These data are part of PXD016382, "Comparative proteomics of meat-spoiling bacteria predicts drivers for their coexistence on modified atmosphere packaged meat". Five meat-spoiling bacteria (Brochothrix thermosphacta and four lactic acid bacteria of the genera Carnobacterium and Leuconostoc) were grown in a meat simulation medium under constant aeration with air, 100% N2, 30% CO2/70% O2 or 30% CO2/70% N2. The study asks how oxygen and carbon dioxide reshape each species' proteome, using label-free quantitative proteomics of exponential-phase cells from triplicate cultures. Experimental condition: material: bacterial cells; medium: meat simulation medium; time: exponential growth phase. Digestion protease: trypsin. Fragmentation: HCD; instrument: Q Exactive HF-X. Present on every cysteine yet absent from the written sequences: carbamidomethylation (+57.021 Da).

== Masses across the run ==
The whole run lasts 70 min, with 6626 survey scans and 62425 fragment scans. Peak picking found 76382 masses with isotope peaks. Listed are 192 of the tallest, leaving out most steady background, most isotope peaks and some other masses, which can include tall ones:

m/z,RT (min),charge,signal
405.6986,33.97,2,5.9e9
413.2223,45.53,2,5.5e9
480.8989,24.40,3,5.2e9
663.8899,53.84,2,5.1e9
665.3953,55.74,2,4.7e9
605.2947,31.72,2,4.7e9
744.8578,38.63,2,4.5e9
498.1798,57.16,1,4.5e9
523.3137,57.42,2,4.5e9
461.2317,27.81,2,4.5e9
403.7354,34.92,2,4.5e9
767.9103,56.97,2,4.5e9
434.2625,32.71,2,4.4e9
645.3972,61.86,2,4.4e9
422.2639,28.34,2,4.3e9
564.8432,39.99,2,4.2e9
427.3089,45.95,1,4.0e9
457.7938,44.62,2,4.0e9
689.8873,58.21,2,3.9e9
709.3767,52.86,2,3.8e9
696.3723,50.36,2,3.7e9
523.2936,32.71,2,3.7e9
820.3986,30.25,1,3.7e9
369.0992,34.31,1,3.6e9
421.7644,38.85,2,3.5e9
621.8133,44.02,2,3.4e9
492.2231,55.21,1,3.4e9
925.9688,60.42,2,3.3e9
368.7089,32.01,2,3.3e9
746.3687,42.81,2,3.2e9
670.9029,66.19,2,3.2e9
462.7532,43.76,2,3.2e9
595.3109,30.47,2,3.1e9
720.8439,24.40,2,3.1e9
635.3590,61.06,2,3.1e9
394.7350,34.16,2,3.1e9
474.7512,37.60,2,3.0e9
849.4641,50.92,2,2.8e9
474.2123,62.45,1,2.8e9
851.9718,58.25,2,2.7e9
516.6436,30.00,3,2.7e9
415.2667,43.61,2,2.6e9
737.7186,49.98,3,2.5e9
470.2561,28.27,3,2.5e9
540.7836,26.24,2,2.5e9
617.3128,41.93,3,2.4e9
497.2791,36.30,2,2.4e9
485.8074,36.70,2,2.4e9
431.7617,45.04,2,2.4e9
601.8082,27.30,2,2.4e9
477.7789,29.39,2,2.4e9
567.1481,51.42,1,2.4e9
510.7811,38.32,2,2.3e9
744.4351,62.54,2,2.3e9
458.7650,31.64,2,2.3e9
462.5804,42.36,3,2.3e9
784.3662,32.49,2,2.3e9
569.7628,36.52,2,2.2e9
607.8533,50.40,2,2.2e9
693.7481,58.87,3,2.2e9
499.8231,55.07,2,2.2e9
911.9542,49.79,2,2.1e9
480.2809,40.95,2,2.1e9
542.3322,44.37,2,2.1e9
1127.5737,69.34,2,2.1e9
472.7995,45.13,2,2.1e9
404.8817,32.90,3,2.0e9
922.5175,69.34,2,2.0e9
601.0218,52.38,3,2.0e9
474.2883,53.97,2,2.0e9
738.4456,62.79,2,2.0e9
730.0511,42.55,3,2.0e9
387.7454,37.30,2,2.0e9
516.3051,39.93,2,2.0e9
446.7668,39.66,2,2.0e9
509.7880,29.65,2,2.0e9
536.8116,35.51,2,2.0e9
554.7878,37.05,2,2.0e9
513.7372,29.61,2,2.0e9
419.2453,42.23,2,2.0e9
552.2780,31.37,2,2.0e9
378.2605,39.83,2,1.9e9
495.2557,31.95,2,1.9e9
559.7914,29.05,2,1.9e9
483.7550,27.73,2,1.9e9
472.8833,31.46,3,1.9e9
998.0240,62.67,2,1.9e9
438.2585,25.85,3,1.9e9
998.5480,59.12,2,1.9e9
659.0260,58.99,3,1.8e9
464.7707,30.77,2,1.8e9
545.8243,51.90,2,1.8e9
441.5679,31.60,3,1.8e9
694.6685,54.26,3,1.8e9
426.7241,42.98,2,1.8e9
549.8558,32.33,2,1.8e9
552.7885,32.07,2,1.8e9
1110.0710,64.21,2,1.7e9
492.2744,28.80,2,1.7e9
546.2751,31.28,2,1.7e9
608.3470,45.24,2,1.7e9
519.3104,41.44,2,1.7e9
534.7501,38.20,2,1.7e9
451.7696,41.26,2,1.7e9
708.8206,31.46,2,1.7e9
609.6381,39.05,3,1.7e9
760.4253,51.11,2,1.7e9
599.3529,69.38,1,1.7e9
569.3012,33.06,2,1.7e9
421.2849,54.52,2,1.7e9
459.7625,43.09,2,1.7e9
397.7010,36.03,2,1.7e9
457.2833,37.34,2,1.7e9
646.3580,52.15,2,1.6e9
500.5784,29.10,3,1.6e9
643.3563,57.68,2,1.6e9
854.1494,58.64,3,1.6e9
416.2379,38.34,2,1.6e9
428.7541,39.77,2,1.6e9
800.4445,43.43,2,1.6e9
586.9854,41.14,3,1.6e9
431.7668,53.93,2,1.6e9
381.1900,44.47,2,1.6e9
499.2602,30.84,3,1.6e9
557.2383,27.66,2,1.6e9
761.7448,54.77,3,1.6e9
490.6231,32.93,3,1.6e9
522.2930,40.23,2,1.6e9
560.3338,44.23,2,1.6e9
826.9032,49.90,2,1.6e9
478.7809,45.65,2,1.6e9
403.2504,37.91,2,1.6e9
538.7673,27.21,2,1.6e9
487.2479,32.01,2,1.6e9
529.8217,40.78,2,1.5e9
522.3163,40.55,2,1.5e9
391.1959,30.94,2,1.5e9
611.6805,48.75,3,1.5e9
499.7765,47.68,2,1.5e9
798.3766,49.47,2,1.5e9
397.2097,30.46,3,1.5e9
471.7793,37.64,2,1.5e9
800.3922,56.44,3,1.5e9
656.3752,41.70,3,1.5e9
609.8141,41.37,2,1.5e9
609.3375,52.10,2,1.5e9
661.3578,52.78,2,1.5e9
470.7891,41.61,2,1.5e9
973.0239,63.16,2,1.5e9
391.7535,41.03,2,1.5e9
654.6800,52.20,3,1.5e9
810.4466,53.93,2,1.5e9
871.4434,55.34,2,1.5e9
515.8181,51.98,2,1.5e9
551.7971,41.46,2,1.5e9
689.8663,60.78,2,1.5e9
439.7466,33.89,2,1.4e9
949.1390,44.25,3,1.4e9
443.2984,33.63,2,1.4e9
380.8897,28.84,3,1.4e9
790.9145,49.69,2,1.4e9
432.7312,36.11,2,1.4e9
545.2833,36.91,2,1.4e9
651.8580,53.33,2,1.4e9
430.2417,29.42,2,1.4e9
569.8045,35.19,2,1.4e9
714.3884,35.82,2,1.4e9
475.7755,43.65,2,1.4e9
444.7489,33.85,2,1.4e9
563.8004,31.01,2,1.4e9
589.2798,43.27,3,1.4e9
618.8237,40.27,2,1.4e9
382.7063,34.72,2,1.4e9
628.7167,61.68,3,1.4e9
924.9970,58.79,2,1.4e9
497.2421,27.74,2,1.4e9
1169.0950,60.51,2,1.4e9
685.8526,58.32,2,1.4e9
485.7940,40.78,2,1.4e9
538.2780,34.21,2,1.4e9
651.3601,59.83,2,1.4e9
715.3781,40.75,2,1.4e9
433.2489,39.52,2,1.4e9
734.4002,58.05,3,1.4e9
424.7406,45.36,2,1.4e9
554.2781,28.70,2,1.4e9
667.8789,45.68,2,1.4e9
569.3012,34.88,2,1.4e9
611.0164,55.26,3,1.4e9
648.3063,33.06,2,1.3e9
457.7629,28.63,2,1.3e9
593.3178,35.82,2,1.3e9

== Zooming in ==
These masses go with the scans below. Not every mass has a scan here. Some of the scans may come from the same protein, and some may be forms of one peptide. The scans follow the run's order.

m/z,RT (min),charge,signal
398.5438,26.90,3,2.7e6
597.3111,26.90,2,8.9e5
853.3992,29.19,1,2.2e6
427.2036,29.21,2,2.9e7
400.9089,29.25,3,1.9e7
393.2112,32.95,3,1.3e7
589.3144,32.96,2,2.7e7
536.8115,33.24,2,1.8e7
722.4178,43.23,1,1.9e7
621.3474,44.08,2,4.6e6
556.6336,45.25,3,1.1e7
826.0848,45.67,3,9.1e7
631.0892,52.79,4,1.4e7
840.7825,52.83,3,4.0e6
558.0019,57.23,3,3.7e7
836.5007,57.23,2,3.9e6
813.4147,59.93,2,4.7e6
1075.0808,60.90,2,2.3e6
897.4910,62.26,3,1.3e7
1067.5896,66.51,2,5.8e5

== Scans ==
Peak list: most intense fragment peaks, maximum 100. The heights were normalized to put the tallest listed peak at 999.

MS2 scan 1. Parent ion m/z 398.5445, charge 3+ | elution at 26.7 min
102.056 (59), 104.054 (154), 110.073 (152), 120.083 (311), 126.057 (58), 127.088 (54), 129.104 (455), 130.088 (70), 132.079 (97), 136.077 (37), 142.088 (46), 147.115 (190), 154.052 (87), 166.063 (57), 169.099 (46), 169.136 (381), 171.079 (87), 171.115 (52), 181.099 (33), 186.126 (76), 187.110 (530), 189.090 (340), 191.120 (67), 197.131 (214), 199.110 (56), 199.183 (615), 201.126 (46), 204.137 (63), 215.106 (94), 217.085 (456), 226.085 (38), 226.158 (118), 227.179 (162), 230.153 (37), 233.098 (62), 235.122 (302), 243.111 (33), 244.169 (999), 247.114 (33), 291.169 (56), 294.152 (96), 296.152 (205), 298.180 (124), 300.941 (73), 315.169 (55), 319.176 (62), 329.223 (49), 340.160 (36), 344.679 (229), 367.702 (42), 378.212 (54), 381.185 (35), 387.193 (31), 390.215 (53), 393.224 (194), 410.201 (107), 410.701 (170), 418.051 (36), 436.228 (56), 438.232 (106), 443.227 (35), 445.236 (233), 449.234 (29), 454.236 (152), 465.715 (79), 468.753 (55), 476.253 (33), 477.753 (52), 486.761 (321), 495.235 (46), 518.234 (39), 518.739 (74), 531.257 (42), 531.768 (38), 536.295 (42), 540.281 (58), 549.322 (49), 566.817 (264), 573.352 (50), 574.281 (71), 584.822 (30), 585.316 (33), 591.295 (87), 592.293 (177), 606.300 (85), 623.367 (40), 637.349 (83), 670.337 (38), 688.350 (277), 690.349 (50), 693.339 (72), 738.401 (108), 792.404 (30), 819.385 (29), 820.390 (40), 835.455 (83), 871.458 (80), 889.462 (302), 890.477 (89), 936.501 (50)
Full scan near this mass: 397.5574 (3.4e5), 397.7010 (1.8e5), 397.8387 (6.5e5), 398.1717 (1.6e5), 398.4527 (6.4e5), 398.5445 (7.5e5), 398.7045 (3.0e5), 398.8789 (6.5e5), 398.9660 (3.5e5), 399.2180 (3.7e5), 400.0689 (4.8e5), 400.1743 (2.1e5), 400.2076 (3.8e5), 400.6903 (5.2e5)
Peak identities: 102.056 -> imm. E; 104.054 -> imm. M; 120.083 -> imm. F; 129.104 -> y1-H2O; 130.088 -> y1-NH3; 147.115 -> y1; 226.085 -> b2-NH3; 230.153 -> y2-CH4SO; 243.111 -> b2; 294.152 -> y2; 319.176 -> y5++; 329.223 -> y3-CH4SO; 393.224 -> y3; 476.253 -> y8++; 531.768 -> y9-NH3++; 540.281 -> y4; 637.349 -> y5
Peptide call: NQGKEPFVM(+15.99)K 0.90

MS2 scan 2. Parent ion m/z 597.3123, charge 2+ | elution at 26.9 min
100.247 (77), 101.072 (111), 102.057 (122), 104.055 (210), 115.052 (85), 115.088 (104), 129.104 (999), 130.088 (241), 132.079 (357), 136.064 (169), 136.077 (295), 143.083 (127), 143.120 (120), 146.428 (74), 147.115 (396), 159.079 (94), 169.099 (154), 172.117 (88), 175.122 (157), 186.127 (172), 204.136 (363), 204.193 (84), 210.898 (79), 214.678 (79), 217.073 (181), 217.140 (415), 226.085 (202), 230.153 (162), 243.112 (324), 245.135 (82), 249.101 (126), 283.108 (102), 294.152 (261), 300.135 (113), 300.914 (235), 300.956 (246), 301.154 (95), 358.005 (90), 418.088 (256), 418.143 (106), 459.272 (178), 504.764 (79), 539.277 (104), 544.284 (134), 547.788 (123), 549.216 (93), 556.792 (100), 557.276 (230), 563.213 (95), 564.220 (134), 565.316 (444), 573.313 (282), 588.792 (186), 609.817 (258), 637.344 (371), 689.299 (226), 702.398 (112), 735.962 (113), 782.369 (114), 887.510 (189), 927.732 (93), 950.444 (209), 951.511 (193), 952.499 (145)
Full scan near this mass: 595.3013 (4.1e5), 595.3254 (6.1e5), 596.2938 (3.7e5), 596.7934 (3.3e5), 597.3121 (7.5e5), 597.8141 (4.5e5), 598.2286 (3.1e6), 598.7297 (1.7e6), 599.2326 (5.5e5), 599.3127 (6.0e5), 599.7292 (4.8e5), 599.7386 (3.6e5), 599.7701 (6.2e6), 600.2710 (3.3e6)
The same neutral mass as scan 1, in a different charge state and at about the same time. Shared peaks include scan 1's b2, y1, y2 and y5.
Peak identities: 101.072 -> imm. Q; 102.057 -> imm. E; 104.055 -> imm. M; 129.104 -> y1-H2O; 130.088 -> y1-NH3; 147.115 -> y1; 226.085 -> b2-NH3; 230.153 -> y2-CH4SO; 243.112 -> b2; 283.108 -> b3-NH3; 294.152 -> y2; 300.135 -> b3; 557.276 -> b5; 588.792 -> precursor-NH3++; 637.344 -> y5; 887.510 -> y8-CH4SO; 951.511 -> y8
Peptide call: NQGKEPFVM(+15.99)K 0.99

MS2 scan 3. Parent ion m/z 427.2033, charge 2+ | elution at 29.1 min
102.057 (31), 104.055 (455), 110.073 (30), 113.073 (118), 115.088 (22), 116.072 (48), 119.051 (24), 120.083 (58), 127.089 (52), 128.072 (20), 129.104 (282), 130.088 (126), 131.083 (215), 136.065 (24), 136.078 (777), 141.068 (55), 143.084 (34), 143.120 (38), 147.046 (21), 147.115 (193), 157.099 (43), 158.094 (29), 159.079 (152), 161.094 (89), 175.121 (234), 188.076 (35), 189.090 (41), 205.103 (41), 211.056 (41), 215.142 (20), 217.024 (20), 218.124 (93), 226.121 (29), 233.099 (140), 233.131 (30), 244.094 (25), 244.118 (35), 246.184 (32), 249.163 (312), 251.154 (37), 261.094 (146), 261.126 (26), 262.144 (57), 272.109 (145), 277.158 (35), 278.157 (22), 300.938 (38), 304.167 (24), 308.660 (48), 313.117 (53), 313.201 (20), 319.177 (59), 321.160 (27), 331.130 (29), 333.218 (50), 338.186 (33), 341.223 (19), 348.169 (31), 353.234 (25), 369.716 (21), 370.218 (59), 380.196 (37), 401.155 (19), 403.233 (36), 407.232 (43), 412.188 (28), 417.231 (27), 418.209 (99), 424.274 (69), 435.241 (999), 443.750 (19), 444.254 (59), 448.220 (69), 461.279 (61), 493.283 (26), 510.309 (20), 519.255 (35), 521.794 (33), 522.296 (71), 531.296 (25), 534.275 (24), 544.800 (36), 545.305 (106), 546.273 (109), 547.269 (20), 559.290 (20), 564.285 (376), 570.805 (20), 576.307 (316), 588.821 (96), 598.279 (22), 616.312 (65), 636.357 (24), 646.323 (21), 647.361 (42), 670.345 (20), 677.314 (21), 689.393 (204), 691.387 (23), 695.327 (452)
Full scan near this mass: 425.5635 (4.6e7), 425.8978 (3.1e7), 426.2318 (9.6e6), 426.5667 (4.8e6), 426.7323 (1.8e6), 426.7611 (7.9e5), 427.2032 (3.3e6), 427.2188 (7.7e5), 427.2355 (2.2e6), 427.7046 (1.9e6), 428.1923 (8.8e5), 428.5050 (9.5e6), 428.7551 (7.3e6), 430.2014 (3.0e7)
Peak identities: 102.057 -> imm. E; 104.055 -> imm. M; 131.083 -> a2; 136.078 -> imm. Y; 141.068 -> b2-H2O; 158.094 -> y1-NH3; 159.079 -> b2; 175.121 -> y1; 205.103 -> internal-TM-CO; 233.099 -> internal-TM; 233.131 -> internal-PY-CO; 261.094 -> internal-ME; 261.126 -> internal-PY; 272.109 -> b3-H2O; 321.160 -> y2-NH3; 338.186 -> y2; 348.169 -> y5++; 401.155 -> b4-H2O; 417.231 -> y3-H2O; 435.241 -> y3; 546.273 -> y4-H2O; 564.285 -> y4; 677.314 -> y5-H2O; 695.327 -> y5
Peptide call: GTMEPYR 0.99

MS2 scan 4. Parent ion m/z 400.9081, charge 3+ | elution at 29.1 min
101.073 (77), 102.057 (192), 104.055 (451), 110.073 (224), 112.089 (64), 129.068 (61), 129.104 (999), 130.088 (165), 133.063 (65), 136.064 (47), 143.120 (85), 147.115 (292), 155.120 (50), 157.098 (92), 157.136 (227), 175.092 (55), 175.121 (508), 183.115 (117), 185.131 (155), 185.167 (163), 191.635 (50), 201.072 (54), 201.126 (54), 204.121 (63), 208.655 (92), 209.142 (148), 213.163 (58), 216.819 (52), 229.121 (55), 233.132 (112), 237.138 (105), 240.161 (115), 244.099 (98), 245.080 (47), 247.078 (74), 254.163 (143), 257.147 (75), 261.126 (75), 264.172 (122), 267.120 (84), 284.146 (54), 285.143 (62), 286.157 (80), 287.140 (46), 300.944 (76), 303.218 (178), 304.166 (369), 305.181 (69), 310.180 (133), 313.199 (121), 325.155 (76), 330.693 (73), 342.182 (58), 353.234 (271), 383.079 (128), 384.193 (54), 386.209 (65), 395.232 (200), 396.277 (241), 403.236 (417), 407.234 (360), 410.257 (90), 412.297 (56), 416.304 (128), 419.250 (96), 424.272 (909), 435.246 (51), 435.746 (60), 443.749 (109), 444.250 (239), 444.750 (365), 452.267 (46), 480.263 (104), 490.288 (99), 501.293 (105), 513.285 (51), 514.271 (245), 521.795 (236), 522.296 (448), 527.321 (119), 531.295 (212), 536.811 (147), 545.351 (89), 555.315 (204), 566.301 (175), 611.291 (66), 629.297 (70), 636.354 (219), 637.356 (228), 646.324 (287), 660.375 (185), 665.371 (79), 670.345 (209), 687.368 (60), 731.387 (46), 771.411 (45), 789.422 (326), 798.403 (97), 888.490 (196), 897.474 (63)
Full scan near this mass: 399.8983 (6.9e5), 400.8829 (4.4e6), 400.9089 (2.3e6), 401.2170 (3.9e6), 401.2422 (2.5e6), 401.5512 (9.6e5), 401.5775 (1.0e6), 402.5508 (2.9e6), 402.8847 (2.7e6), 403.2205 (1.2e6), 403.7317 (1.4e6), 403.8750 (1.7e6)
Peak identities: 102.057 -> imm. E; 112.089 -> imm. R-NH3; 175.121 -> y1; 183.115 -> b2-NH3; 208.655 -> y3++; 264.172 -> y4-H2O++; 303.218 -> y2; 330.693 -> y5++; 386.209 -> y6-H2O++; 395.232 -> precursor-NH3+++; 412.297 -> b4; 416.304 -> y3; 435.746 -> y7-H2O++; 444.750 -> y7++; 501.293 -> y8++; 536.811 -> y9++; 545.351 -> y4; 660.375 -> y5; 771.411 -> y6-H2O; 789.422 -> y6; 888.490 -> y7
Peptide call: KALVEDEIKR 0.99

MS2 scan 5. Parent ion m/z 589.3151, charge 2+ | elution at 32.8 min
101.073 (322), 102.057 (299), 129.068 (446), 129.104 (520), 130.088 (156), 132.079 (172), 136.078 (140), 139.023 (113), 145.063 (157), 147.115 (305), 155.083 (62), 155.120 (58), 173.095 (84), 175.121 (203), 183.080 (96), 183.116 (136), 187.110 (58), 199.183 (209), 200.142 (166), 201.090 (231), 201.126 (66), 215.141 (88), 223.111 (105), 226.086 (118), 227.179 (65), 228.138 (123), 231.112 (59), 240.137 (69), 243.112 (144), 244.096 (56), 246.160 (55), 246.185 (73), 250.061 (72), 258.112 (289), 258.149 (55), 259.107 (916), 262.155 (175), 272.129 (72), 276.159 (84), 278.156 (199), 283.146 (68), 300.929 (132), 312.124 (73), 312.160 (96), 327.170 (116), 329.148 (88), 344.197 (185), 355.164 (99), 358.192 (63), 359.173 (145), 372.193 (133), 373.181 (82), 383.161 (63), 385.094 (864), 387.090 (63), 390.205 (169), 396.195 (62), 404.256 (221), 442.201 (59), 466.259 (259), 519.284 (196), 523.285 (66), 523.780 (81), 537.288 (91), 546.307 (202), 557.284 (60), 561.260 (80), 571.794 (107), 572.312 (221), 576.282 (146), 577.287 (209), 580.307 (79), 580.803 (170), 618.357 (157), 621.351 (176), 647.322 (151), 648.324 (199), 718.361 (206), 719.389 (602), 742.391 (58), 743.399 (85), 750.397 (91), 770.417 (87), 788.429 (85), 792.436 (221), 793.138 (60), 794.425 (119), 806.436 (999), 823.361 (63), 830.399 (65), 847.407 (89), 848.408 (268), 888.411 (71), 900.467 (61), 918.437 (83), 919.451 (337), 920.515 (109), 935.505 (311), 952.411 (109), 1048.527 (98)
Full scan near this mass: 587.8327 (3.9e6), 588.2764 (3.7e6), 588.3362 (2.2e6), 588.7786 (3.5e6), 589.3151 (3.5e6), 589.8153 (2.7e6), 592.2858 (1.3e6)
Against scan 2, this peptide measures about 15.99 Da lighter. Recurring here: that scan's b2 and y1. Shifted by that mass: scan 2's y2 to 278.156, y5 to 621.351, y8 to 935.505.
Peak identities: 101.073 -> imm. Q; 102.057 -> imm. E; 129.104 -> y1-H2O; 130.088 -> y1-NH3; 147.115 -> y1; 226.086 -> b2-NH3; 243.112 -> b2; 278.156 -> y2; 523.285 -> y9-H2O++; 523.780 -> y9-NH3++; 580.307 -> precursor-H2O++; 580.803 -> precursor-NH3++; 621.351 -> y5; 750.397 -> y6; 900.467 -> b8; 935.505 -> y8
Peptide call: NQGKEPFVMK 0.90
Likely also present: GAEAEAAWNEK [z=2] - 129.068 -> b2; 258.112 -> b3; 276.159 -> y2; 329.148 -> b4; 390.205 -> y3; 576.282 -> y4; 647.322 -> y5; 718.361 -> y6; 847.407 -> y7

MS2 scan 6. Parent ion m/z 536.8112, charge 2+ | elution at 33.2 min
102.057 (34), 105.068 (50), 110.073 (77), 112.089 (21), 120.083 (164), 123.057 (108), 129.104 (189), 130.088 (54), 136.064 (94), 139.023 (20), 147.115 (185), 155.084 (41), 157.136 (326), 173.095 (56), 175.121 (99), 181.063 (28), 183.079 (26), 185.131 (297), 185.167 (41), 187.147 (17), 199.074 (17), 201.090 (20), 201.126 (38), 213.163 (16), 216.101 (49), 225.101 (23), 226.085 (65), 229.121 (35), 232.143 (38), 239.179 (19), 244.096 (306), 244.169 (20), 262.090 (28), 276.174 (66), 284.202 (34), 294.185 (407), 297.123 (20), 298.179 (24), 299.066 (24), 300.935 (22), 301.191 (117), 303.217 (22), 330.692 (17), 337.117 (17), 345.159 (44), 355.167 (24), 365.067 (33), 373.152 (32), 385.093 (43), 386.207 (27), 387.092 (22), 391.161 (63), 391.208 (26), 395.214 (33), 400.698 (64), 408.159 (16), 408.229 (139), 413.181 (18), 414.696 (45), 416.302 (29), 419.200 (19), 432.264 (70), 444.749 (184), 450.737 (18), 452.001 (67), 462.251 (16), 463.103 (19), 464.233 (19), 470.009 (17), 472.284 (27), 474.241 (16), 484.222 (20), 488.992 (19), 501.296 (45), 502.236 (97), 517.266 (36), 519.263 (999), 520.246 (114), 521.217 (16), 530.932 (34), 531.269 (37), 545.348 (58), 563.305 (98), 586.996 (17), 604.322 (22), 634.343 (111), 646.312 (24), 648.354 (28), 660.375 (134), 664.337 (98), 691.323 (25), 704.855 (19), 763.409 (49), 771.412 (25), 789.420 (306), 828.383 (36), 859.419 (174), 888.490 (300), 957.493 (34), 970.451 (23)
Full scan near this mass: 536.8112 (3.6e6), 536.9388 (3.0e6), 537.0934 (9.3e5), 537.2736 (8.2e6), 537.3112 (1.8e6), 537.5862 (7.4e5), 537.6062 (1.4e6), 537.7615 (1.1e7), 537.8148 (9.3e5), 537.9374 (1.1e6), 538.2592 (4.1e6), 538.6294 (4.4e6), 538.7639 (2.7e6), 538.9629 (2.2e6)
Compared with scan 4, this peptide measures about 128.09 Da lighter. Shared peaks include scan 4's y3, y4, y5, y5++, y6, y7, y7++ and y8++. Shifted by that mass: that scan's b4 to 284.202 (b3 here).
Peak identities: 102.057 -> imm. E; 112.089 -> imm. R-NH3; 157.136 -> a2; 175.121 -> y1; 185.131 -> b2; 284.202 -> b3; 303.217 -> y2; 330.692 -> y5++; 386.207 -> y6-H2O++; 395.214 -> y6++; 416.302 -> y3; 444.749 -> y7++; 501.296 -> y8++; 545.348 -> y4; 660.375 -> y5; 771.412 -> y6-H2O; 789.420 -> y6; 888.490 -> y7
Peptide call: ALVEDEIKR 0.99
Likely also present: EANSHLGHVFTDGPK [z=3] - 147.115 -> y1; 201.090 -> b2; 244.169 -> y2; 301.191 -> y3; 517.266 -> y5; 664.337 -> y6; 763.409 -> y7; 957.493 -> y9

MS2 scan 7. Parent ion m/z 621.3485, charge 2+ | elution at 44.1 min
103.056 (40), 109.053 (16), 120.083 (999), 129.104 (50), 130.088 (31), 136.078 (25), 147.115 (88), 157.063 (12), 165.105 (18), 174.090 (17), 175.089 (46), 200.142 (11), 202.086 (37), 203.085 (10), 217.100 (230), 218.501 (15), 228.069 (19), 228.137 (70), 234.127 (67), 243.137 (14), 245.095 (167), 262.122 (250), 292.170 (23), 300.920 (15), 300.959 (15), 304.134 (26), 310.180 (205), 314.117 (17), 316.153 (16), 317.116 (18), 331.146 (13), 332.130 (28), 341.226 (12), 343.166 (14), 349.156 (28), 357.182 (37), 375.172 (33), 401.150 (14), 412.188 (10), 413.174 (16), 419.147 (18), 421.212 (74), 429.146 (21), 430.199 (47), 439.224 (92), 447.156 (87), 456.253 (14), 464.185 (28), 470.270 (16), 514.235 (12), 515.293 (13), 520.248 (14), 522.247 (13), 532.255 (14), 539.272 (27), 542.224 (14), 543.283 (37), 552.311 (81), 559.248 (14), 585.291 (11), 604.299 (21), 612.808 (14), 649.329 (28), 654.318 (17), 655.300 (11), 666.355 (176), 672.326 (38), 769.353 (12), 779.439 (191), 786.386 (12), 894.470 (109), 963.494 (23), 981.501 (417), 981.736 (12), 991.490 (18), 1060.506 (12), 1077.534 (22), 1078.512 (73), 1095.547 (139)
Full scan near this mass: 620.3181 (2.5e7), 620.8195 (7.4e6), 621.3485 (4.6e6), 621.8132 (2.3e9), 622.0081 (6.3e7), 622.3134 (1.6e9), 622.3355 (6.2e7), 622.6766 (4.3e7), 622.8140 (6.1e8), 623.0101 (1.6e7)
Peak identities: none
Peptide call: unassigned

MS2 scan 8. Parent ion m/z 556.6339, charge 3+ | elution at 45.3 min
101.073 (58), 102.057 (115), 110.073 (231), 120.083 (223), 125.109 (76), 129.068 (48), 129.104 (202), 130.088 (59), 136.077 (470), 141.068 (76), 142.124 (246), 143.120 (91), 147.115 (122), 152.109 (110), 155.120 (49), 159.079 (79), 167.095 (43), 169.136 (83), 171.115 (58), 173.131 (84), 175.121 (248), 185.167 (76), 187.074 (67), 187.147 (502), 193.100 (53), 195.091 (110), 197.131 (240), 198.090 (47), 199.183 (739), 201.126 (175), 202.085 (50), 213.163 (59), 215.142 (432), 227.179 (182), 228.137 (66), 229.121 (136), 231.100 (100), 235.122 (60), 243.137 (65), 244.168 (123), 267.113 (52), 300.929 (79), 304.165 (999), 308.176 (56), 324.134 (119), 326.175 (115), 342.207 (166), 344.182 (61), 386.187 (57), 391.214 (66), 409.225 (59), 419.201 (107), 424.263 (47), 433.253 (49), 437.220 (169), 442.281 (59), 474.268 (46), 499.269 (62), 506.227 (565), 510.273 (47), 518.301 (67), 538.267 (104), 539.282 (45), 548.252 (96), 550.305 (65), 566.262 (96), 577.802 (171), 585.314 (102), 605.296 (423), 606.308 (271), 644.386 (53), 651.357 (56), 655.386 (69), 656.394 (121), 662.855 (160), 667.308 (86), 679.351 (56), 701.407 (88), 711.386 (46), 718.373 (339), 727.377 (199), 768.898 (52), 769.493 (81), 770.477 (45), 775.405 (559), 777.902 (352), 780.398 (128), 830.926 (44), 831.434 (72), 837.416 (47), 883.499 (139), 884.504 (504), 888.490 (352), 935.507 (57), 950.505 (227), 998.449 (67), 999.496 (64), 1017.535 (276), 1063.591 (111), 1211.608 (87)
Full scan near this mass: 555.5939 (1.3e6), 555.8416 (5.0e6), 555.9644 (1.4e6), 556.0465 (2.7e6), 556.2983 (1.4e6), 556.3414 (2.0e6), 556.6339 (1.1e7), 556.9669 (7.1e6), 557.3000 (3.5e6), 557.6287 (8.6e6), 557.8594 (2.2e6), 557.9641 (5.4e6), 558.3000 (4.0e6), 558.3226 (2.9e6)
Peak identities: 102.057 -> imm. E; 110.073 -> imm. H; 143.120 -> internal-IG-CO; 167.095 -> internal-GH-CO; 171.115 -> internal-IG; 175.121 -> y1; 185.167 -> internal-LV-CO; 187.147 -> a2; 195.091 -> internal-GH; 197.131 -> b2-H2O; 213.163 -> internal-LV; 215.142 -> b2; 231.100 -> internal-TE; 243.137 -> internal-EI; 267.113 -> internal-HE; 304.165 -> y2; 308.176 -> internal-IGH; 324.134 -> internal-GHE; 344.182 -> b3; 437.220 -> internal-EIGH; 506.227 -> y4; 577.802 -> y10++; 605.296 -> y5; 606.308 -> y11++; 651.357 -> b6; 662.855 -> y12++; 727.377 -> y13++; 768.898 -> y14-H2O++; 775.405 -> y7; 777.902 -> y14++; 780.398 -> b7; 888.490 -> y8; 950.505 -> b9; 1017.535 -> y9; 1063.591 -> b10; 1211.608 -> y11
Peptide call: LTEIGHEIGLVSDER 0.99

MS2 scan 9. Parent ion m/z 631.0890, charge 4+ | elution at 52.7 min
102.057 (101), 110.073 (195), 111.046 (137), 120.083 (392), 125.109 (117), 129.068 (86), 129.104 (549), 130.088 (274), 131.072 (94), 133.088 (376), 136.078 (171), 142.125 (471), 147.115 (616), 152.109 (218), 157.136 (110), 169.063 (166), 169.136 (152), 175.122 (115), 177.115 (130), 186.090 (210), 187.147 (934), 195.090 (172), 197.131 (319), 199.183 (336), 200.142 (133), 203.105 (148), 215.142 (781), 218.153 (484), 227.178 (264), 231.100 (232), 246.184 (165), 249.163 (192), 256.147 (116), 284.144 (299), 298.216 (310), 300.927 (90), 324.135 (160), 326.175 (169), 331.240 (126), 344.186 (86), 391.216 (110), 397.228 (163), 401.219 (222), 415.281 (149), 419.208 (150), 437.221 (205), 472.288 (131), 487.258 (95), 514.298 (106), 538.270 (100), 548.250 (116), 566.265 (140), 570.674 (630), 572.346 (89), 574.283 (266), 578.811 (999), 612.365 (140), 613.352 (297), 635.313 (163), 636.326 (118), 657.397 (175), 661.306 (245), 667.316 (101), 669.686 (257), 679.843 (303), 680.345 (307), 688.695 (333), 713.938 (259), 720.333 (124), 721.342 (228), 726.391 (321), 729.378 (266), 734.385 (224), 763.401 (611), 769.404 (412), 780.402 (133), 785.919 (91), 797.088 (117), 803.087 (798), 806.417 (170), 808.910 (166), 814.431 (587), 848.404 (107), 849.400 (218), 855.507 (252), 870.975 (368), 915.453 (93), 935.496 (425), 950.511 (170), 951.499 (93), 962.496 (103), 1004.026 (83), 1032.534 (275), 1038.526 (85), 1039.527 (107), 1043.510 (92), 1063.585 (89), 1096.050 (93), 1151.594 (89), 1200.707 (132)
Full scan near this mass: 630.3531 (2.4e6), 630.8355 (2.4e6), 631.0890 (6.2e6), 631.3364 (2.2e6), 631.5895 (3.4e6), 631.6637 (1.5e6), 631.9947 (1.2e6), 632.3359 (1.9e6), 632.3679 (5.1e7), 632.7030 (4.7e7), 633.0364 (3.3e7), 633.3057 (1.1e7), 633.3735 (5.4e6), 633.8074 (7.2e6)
Peak identities: 102.057 -> imm. E; 110.073 -> imm. H; 120.083 -> imm. F; 129.104 -> y1-H2O; 130.088 -> y1-NH3; 136.078 -> imm. Y; 147.115 -> y1; 187.147 -> a2; 195.090 -> internal-GH; 197.131 -> b2-H2O; 200.142 -> y2-H2O; 203.105 -> internal-TE-CO; 215.142 -> b2; 218.153 -> y2; 231.100 -> internal-TE; 324.135 -> internal-GHE; 331.240 -> y3; 344.186 -> b3; 437.221 -> internal-EIGH; 514.298 -> b5; 578.811 -> y9++; 636.326 -> y10++; 669.686 -> y17+++; 679.843 -> y11++; 680.345 -> y11++ isotope; 688.695 -> y18+++; 726.391 -> y19+++; 729.378 -> y12++; 769.404 -> y20+++; 780.402 -> b7; 785.919 -> y13++; 803.087 -> y21+++; 814.431 -> y14++; 870.975 -> y15++; 935.496 -> y16++; 950.511 -> b9; 962.496 -> b17-H2O++; 1004.026 -> y17++; 1032.534 -> y18++; 1063.585 -> b10
Peptide call: LTEIGHEIGLVSDERYETFLAK isolated at M+1 0.99

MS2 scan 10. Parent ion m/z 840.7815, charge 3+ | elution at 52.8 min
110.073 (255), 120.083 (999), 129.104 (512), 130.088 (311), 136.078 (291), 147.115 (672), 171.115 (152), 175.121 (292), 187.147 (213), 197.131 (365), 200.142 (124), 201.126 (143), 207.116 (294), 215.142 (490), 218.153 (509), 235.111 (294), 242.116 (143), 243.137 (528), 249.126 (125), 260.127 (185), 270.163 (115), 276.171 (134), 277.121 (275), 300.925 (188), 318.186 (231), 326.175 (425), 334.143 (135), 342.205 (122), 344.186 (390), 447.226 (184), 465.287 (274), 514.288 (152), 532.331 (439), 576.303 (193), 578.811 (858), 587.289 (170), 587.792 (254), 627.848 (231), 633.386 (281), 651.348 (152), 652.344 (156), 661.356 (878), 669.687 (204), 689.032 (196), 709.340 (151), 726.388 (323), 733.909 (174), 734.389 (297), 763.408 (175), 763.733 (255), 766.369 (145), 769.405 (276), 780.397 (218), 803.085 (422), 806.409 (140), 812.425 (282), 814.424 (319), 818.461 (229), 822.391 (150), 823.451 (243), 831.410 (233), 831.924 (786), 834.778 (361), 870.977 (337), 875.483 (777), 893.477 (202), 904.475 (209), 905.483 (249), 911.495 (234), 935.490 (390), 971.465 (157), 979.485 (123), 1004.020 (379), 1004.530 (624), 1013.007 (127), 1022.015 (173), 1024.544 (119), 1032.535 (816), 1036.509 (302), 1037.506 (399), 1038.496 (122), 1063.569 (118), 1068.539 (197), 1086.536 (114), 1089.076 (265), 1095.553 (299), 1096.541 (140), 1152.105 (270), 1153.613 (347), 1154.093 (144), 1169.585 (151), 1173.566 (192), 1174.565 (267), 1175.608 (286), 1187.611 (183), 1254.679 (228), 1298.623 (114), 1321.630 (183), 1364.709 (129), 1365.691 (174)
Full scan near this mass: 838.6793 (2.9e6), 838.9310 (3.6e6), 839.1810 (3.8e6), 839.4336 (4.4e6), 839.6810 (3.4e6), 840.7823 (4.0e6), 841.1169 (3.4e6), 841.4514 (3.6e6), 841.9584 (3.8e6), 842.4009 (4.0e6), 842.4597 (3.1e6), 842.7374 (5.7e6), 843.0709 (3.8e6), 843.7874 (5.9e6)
Against scan 8, this peptide measures about 852.44 Da heavier. Recurring here: that scan's b2, b3, b6, b7 and b10. Shifted by that mass, divided by the ion's charge: scan 8's y10++ to 1004.020 (y17++ here), y11++ to 1032.535 (y18++ here), y12++ to 1089.076 (y19++ here), y13++ to 1153.613 (y20++ here).
Peak identities: 110.073 -> imm. H; 120.083 -> imm. F; 129.104 -> y1-H2O; 130.088 -> y1-NH3; 136.078 -> imm. Y; 147.115 -> y1; 187.147 -> a2; 197.131 -> b2-H2O; 200.142 -> y2-H2O; 201.126 -> y2-NH3; 215.142 -> b2; 218.153 -> y2; 326.175 -> b6++; 344.186 -> b3; 514.288 -> b5; 578.811 -> y9++; 651.348 -> b6; 726.388 -> y19+++; 769.405 -> y20+++; 780.397 -> b7; 803.085 -> y21+++; 814.424 -> y14++; 834.778 -> precursor-H2O+++; 870.977 -> y15++; 875.483 -> b8-H2O; 893.477 -> b8; 935.490 -> y16++; 1004.020 -> y17++; 1004.530 -> y17++ isotope; 1013.007 -> b18-H2O++; 1022.015 -> b18++; 1032.535 -> y18++; 1063.569 -> b10; 1086.536 -> b19-H2O++; 1089.076 -> y19++; 1095.553 -> b19++; 1152.105 -> b20++; 1153.613 -> y20++; 1187.611 -> b21++; 1364.709 -> b13
Peptide call: LTEIGHEIGLVSDERYETFLAK 0.99

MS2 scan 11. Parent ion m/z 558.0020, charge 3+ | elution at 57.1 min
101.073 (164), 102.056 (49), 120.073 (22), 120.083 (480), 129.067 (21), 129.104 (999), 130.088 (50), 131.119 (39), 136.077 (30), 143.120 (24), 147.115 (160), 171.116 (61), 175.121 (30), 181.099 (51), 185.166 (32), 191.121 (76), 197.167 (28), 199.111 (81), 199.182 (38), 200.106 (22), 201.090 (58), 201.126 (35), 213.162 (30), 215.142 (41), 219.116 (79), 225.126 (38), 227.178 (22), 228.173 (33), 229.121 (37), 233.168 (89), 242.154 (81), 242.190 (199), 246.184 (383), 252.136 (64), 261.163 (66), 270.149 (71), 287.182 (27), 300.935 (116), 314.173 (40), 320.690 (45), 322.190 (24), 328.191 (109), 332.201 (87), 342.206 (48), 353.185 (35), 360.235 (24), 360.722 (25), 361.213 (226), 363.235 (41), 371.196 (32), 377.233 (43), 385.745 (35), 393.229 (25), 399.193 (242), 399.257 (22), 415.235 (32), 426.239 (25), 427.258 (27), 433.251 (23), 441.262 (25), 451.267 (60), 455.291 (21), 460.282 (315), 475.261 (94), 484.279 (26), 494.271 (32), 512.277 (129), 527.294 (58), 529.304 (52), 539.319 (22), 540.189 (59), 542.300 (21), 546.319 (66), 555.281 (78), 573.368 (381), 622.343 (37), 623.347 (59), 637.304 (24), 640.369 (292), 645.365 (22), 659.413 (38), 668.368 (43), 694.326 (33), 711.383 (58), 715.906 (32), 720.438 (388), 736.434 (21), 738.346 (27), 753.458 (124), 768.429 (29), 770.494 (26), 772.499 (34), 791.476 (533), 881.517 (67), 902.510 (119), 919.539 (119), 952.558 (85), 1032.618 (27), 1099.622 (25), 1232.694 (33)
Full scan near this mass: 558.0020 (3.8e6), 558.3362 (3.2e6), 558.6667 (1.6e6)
Peak identities: 101.073 -> imm. Q; 102.056 -> imm. E; 120.083 -> imm. F; 129.104 -> y1-H2O; 130.088 -> y1-NH3; 147.115 -> y1; 171.116 -> internal-PT-CO; 181.099 -> internal-PT-H2O; 185.166 -> internal-LV-CO; 191.121 -> internal-AF-CO; 199.111 -> internal-PT; 200.106 -> internal-QA; 201.090 -> internal-AE; 213.162 -> internal-LV; 219.116 -> internal-AF; 228.173 -> y2-H2O; 233.168 -> internal-FL-CO; 242.154 -> internal-LQ; 242.190 -> b2; 246.184 -> y2; 252.136 -> internal-PTA-H2O; 261.163 -> internal-FL; 270.149 -> internal-PTA; 314.173 -> internal-AEL; 320.690 -> b6++; 328.191 -> internal-LVD; 332.201 -> internal-AFL; 353.185 -> internal-ELQ-H2O; 360.722 -> y6++; 361.213 -> y3; 371.196 -> internal-ELQ; 377.233 -> b7++; 399.193 -> internal-PTAE; 427.258 -> internal-LVDV; 441.262 -> b8++; 451.267 -> y8-H2O++; 460.282 -> y4; 475.261 -> internal-FLVD; 512.277 -> internal-PTAEL; 573.368 -> y5; 623.347 -> b6-NH3; 640.369 -> b6; 715.906 -> y13++; 720.438 -> y6; 736.434 -> b7-NH3; 753.458 -> b7; 791.476 -> y7; 881.517 -> b8; 902.510 -> y8-NH3; 919.539 -> y8; 952.558 -> b9; 1032.618 -> y9; 1099.622 -> b10; 1232.694 -> y11
Peptide call: LKPTAELQAFLVDVK 0.99

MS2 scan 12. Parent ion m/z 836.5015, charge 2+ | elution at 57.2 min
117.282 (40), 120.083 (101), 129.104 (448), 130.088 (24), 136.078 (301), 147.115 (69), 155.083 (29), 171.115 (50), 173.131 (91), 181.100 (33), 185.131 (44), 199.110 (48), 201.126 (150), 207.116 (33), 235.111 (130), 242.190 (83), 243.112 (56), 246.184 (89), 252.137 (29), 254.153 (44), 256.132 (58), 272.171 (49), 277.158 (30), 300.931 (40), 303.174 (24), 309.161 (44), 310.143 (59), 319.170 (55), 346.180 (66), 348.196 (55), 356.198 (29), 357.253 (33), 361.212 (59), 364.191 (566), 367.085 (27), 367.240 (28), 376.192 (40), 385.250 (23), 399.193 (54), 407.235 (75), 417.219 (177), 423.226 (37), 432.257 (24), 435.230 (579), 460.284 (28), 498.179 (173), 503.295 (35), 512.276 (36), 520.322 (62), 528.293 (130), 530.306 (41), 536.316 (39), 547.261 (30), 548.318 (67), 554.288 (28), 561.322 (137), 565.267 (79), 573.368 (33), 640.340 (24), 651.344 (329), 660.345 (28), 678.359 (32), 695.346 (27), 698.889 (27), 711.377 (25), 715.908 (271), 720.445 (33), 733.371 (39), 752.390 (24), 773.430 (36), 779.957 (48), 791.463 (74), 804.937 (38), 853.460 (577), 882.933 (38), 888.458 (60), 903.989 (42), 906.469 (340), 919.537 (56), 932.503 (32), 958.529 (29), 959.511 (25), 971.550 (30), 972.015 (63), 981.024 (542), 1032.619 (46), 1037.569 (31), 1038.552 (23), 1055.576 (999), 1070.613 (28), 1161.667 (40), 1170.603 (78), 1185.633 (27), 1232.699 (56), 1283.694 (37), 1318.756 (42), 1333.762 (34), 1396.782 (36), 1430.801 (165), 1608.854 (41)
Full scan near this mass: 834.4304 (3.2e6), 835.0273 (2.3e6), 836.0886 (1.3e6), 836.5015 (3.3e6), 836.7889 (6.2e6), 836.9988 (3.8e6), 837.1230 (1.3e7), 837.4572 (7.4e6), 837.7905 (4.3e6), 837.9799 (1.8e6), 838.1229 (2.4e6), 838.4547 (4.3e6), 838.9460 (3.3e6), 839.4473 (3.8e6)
Same neutral mass as scan 11, at another charge and at about the same time. Recurring here: scan 11's y3, y4, y5, y6, y8, y9, y11 and y13++.
Peak identities: 120.083 -> imm. F; 129.104 -> y1-H2O; 130.088 -> y1-NH3; 147.115 -> y1; 242.190 -> b2; 246.184 -> y2; 361.212 -> y3; 432.257 -> b8-H2O++; 460.284 -> y4; 573.368 -> y5; 715.908 -> y13++; 720.445 -> y6; 779.957 -> y14++; 919.537 -> y8; 1032.619 -> y9; 1161.667 -> y10; 1232.699 -> y11; 1333.762 -> y12; 1430.801 -> y13
Peptide call: LKPTAELQAFLVDVK 0.90

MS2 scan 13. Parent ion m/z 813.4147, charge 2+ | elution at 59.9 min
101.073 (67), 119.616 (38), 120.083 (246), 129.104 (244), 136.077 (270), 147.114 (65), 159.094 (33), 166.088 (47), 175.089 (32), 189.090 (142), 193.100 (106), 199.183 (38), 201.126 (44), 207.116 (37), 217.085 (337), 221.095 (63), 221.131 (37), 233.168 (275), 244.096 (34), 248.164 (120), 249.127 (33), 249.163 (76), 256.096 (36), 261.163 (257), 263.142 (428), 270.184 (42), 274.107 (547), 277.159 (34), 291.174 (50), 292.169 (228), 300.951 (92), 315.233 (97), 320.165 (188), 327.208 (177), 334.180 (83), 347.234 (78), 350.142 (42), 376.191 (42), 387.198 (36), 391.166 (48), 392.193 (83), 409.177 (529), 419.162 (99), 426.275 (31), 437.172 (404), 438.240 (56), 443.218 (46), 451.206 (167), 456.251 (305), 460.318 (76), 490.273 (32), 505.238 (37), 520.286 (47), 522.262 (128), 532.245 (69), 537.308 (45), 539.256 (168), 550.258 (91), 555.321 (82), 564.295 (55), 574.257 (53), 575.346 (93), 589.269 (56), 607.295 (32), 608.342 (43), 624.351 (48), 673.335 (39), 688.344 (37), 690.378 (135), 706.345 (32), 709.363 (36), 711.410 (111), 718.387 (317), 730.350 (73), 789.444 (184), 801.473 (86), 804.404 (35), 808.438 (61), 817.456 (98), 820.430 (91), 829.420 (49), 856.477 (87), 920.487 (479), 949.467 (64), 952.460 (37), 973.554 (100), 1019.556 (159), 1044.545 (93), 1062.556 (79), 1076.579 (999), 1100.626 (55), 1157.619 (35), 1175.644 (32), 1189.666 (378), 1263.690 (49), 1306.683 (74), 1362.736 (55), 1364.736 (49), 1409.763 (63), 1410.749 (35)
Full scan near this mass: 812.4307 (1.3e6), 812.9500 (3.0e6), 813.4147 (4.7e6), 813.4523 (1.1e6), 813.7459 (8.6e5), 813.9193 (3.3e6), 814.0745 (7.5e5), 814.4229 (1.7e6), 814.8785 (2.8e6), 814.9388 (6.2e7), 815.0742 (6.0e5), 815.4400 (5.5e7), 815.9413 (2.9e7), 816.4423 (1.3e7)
Peak identities: 129.104 -> y1-H2O; 136.077 -> imm. Y; 147.114 -> y1; 189.090 -> a2; 193.100 -> internal-GY-CO; 201.126 -> internal-VT; 217.085 -> b2; 221.095 -> internal-GY; 248.164 -> y2; 249.163 -> internal-YI-CO; 256.096 -> b3-H2O; 270.184 -> internal-IGV; 274.107 -> b3; 277.159 -> internal-YI; 334.180 -> internal-GYI; 347.234 -> y3; 350.142 -> internal-EGY; 409.177 -> a4; 419.162 -> b4-H2O; 437.172 -> b4; 443.218 -> internal-VDDL; 460.318 -> y4; 522.262 -> a5; 532.245 -> b5-H2O; 550.258 -> b5; 575.346 -> y5; 589.269 -> b6-H2O; 688.344 -> b7-H2O; 690.378 -> y6; 706.345 -> b7; 789.444 -> y7; 920.487 -> y8; 1019.556 -> y9; 1076.579 -> y10; 1189.666 -> y11; 1409.763 -> y13
Peptide call: SEGYIGVMVDDLVTK 0.90

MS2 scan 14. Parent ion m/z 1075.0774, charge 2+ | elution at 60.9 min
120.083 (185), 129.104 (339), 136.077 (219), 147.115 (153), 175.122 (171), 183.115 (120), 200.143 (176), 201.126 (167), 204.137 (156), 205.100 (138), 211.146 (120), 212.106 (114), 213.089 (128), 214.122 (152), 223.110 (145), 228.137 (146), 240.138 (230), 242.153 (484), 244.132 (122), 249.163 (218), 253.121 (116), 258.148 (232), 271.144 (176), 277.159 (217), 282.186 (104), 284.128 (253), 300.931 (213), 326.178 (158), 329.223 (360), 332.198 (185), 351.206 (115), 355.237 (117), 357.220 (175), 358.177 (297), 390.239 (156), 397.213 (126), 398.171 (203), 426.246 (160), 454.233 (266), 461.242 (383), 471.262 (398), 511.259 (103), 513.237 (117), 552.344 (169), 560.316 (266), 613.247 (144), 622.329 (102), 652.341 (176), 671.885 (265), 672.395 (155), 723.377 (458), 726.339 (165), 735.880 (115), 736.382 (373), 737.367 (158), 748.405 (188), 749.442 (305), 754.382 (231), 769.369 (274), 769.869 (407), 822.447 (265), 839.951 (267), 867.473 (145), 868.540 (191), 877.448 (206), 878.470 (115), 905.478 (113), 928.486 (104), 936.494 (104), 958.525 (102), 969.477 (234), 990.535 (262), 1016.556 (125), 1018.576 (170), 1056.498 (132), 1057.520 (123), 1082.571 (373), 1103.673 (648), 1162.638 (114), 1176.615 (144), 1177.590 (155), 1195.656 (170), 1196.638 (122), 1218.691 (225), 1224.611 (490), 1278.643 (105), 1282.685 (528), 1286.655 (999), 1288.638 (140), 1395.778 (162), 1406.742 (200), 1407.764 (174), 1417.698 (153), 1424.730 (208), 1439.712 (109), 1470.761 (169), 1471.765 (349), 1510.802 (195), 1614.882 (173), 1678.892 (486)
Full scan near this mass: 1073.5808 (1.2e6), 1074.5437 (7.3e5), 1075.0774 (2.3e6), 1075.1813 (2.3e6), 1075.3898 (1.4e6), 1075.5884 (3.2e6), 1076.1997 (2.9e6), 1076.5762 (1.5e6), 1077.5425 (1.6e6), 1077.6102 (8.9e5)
Peak identities: 129.104 -> y1-H2O; 136.077 -> imm. Y; 147.115 -> y1; 183.115 -> b2-H2O; 201.126 -> b2; 204.137 -> y2; 240.138 -> b3-H2O; 244.132 -> internal-SGV; 258.148 -> b3; 271.144 -> internal-GVN; 284.128 -> internal-PAD; 329.223 -> a4; 332.198 -> y3; 357.220 -> b4; 358.177 -> internal-SGVN; 397.213 -> internal-PADI; 398.171 -> internal-NPAD; 454.233 -> b5-NH3; 461.242 -> y4; 471.262 -> b5; 560.316 -> y5; 622.329 -> b7-NH3; 723.377 -> y6; 754.382 -> b8; 822.447 -> y7; 839.951 -> y15++; 867.473 -> b9; 936.494 -> b10-H2O; 969.477 -> y8; 1018.576 -> y9-CH4SO; 1082.571 -> y9; 1195.656 -> y10; 1218.691 -> y11-CH4SO; 1282.685 -> y11; 1395.778 -> y12; 1510.802 -> y13; 1678.892 -> y15
Peptide call: ISGVNPADISILM(+15.99)VYVEQGK 0.99
Likely also present: LYVGNYDFWLESSQLASR [z=2] - 175.122 -> y1; 277.159 -> b2; 748.405 -> y7; 877.448 -> y8; 990.535 -> y9; 1176.615 -> y10

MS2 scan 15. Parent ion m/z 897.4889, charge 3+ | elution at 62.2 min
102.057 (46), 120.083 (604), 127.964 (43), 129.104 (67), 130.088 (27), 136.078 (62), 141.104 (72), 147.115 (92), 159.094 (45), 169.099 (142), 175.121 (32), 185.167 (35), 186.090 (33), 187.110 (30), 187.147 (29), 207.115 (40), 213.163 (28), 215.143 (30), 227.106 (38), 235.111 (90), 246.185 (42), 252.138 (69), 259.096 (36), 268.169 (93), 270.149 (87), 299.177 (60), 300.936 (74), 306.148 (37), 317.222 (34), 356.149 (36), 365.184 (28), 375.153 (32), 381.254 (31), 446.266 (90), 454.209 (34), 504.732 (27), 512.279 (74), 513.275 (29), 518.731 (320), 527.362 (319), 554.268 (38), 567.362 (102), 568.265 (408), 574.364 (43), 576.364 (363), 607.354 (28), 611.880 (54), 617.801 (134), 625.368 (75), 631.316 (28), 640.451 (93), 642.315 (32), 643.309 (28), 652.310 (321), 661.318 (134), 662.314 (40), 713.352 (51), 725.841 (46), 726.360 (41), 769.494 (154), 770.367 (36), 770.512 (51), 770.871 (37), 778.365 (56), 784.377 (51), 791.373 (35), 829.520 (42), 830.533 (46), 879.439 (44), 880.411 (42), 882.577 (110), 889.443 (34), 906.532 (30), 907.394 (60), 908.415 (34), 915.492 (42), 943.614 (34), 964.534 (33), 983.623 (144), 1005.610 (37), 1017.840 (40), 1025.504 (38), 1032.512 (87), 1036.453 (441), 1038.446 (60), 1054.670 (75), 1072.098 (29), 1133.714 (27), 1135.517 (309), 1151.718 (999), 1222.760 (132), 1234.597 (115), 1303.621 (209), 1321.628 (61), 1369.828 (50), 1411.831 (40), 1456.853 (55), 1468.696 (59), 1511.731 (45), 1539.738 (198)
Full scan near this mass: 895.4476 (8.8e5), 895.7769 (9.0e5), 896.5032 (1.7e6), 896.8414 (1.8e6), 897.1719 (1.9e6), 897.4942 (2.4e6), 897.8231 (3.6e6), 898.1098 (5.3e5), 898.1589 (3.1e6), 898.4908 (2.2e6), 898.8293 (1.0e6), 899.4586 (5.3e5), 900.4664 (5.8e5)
Peak identities: 102.057 -> imm. E; 120.083 -> imm. F; 129.104 -> y1-H2O; 130.088 -> y1-NH3; 136.078 -> imm. Y; 141.104 -> internal-AP-CO; 147.115 -> y1; 169.099 -> internal-AP; 187.110 -> internal-VS; 187.147 -> internal-TI-CO; 207.115 -> internal-SF-CO; 215.143 -> internal-TI; 227.106 -> internal-PE; 235.111 -> internal-SF; 246.185 -> y2; 252.138 -> internal-PAT-H2O; 259.096 -> internal-EE; 270.149 -> internal-PAT; 306.148 -> internal-SFA; 317.222 -> y3; 381.254 -> internal-PLAV; 454.209 -> b7++; 512.279 -> internal-PATIE; 518.731 -> b8++; 527.362 -> y5; 567.362 -> y11-H2O++; 568.265 -> b9++; 576.364 -> y11++; 611.880 -> y12++; 617.801 -> b10++; 625.368 -> internal-PATIEL; 640.451 -> y6; 652.310 -> b11-H2O++; 661.318 -> b11++; 725.841 -> b12-H2O++; 769.494 -> y7; 770.367 -> b13++; 770.871 -> b13++ isotope; 778.365 -> b6; 882.577 -> y8; 983.623 -> y9; 1036.453 -> b8; 1054.670 -> y10; 1133.714 -> y11-H2O; 1135.517 -> b9; 1151.718 -> y11; 1222.760 -> y12; 1234.597 -> b10; 1303.621 -> b11-H2O; 1321.628 -> b11; 1369.828 -> y13; 1456.853 -> y14; 1468.696 -> b12; 1511.731 -> a13; 1539.738 -> b13
Peptide call: RPEMTYEEVVSFAPATIELPLAVK 0.99

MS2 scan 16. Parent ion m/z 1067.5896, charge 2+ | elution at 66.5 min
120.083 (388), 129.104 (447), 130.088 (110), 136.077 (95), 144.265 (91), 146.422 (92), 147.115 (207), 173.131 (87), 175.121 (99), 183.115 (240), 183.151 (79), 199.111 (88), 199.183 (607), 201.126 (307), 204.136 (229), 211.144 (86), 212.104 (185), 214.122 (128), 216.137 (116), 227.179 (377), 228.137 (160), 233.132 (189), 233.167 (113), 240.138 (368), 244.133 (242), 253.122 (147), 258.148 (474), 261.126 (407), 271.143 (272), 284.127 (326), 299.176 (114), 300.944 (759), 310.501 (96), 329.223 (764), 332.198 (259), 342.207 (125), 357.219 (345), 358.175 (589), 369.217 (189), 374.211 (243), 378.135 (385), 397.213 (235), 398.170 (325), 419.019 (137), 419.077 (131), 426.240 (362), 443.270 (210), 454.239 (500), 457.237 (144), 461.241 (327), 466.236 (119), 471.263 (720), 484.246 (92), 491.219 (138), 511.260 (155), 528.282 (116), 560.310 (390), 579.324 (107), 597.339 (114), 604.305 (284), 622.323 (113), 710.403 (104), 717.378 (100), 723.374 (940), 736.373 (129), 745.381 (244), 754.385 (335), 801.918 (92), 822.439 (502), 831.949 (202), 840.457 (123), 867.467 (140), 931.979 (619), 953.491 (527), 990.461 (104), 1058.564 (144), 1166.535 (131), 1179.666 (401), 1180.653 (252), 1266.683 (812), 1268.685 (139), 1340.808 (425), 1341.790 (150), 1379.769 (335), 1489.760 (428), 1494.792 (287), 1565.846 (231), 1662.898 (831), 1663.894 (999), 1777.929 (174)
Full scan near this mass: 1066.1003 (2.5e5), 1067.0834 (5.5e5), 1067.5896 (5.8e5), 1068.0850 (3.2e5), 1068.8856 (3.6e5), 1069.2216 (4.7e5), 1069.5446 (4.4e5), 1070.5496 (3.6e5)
Peak identities: 129.104 -> y1-H2O; 130.088 -> y1-NH3; 136.077 -> imm. Y; 147.115 -> y1; 173.131 -> a2; 183.115 -> b2-H2O; 199.183 -> internal-IL-CO; 201.126 -> b2; 204.136 -> y2; 212.104 -> internal-NP; 214.122 -> internal-VN; 227.179 -> internal-IL; 240.138 -> b3-H2O; 244.133 -> internal-SGV; 258.148 -> b3; 271.143 -> internal-GVN; 284.127 -> internal-PAD; 329.223 -> a4; 332.198 -> y3; 357.219 -> b4; 358.175 -> internal-SGVN; 397.213 -> internal-PADI; 398.170 -> internal-NPAD; 443.270 -> a5; 454.239 -> b5-NH3; 461.241 -> y4; 471.263 -> b5; 484.246 -> internal-PADIS; 560.310 -> y5; 622.323 -> b7-NH3; 723.374 -> y6; 736.373 -> b8-H2O; 754.385 -> b8; 822.439 -> y7; 831.949 -> y15++; 867.467 -> b9; 953.491 -> y8; 1058.564 -> precursor-NH3++; 1179.666 -> y10; 1180.653 -> b12; 1266.683 -> y11; 1379.769 -> y12; 1494.792 -> y13; 1565.846 -> y14; 1662.898 -> y15; 1663.894 -> y15 isotope
Peptide call: ISGVNPADISILMVYVEQGK isolated at M+1 0.99

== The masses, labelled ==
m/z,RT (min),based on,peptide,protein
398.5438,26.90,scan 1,NQGKEPFVM(+15.99)K,mnmG
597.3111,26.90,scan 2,NQGKEPFVM(+15.99)K,mnmG
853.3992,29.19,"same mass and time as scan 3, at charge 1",GTMEPYR,mnmG
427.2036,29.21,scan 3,GTMEPYR,mnmG
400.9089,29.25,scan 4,KALVEDEIKR,mnmG
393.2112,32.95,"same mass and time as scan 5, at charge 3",NQGKEPFVMK,mnmG
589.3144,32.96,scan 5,NQGKEPFVMK,mnmG
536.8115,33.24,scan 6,ALVEDEIKR,mnmG
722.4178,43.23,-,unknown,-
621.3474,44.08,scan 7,unknown,-
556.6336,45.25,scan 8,LTEIGHEIGLVSDER,mnmG
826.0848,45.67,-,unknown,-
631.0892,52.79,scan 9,LTEIGHEIGLVSDERYETFLAK isolated at M+1,mnmG
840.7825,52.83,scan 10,LTEIGHEIGLVSDERYETFLAK,mnmG
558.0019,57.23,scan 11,LKPTAELQAFLVDVK,mnmG
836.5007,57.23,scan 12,LKPTAELQAFLVDVK,mnmG
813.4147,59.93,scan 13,SEGYIGVMVDDLVTK,mnmG
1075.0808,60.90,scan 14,ISGVNPADISILM(+15.99)VYVEQGK,mnmG
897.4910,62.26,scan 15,RPEMTYEEVVSFAPATIELPLAVK,mnmG
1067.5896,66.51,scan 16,ISGVNPADISILMVYVEQGK isolated at M+1,mnmG

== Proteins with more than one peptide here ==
- Scans 1, 2, 3, 4, 5, 6, 8, 9, 10, 11, 12, 13, 14, 15 and 16: 10 peptides of tRNA uridine 5-carboxymethylaminomethyl modification enzyme MnmG (mnmG, A0AAW9JS94). These scans cover residues 398-407, 409-430, 451-482, 488-502, 519-542 and 607-626 of its 632 residues.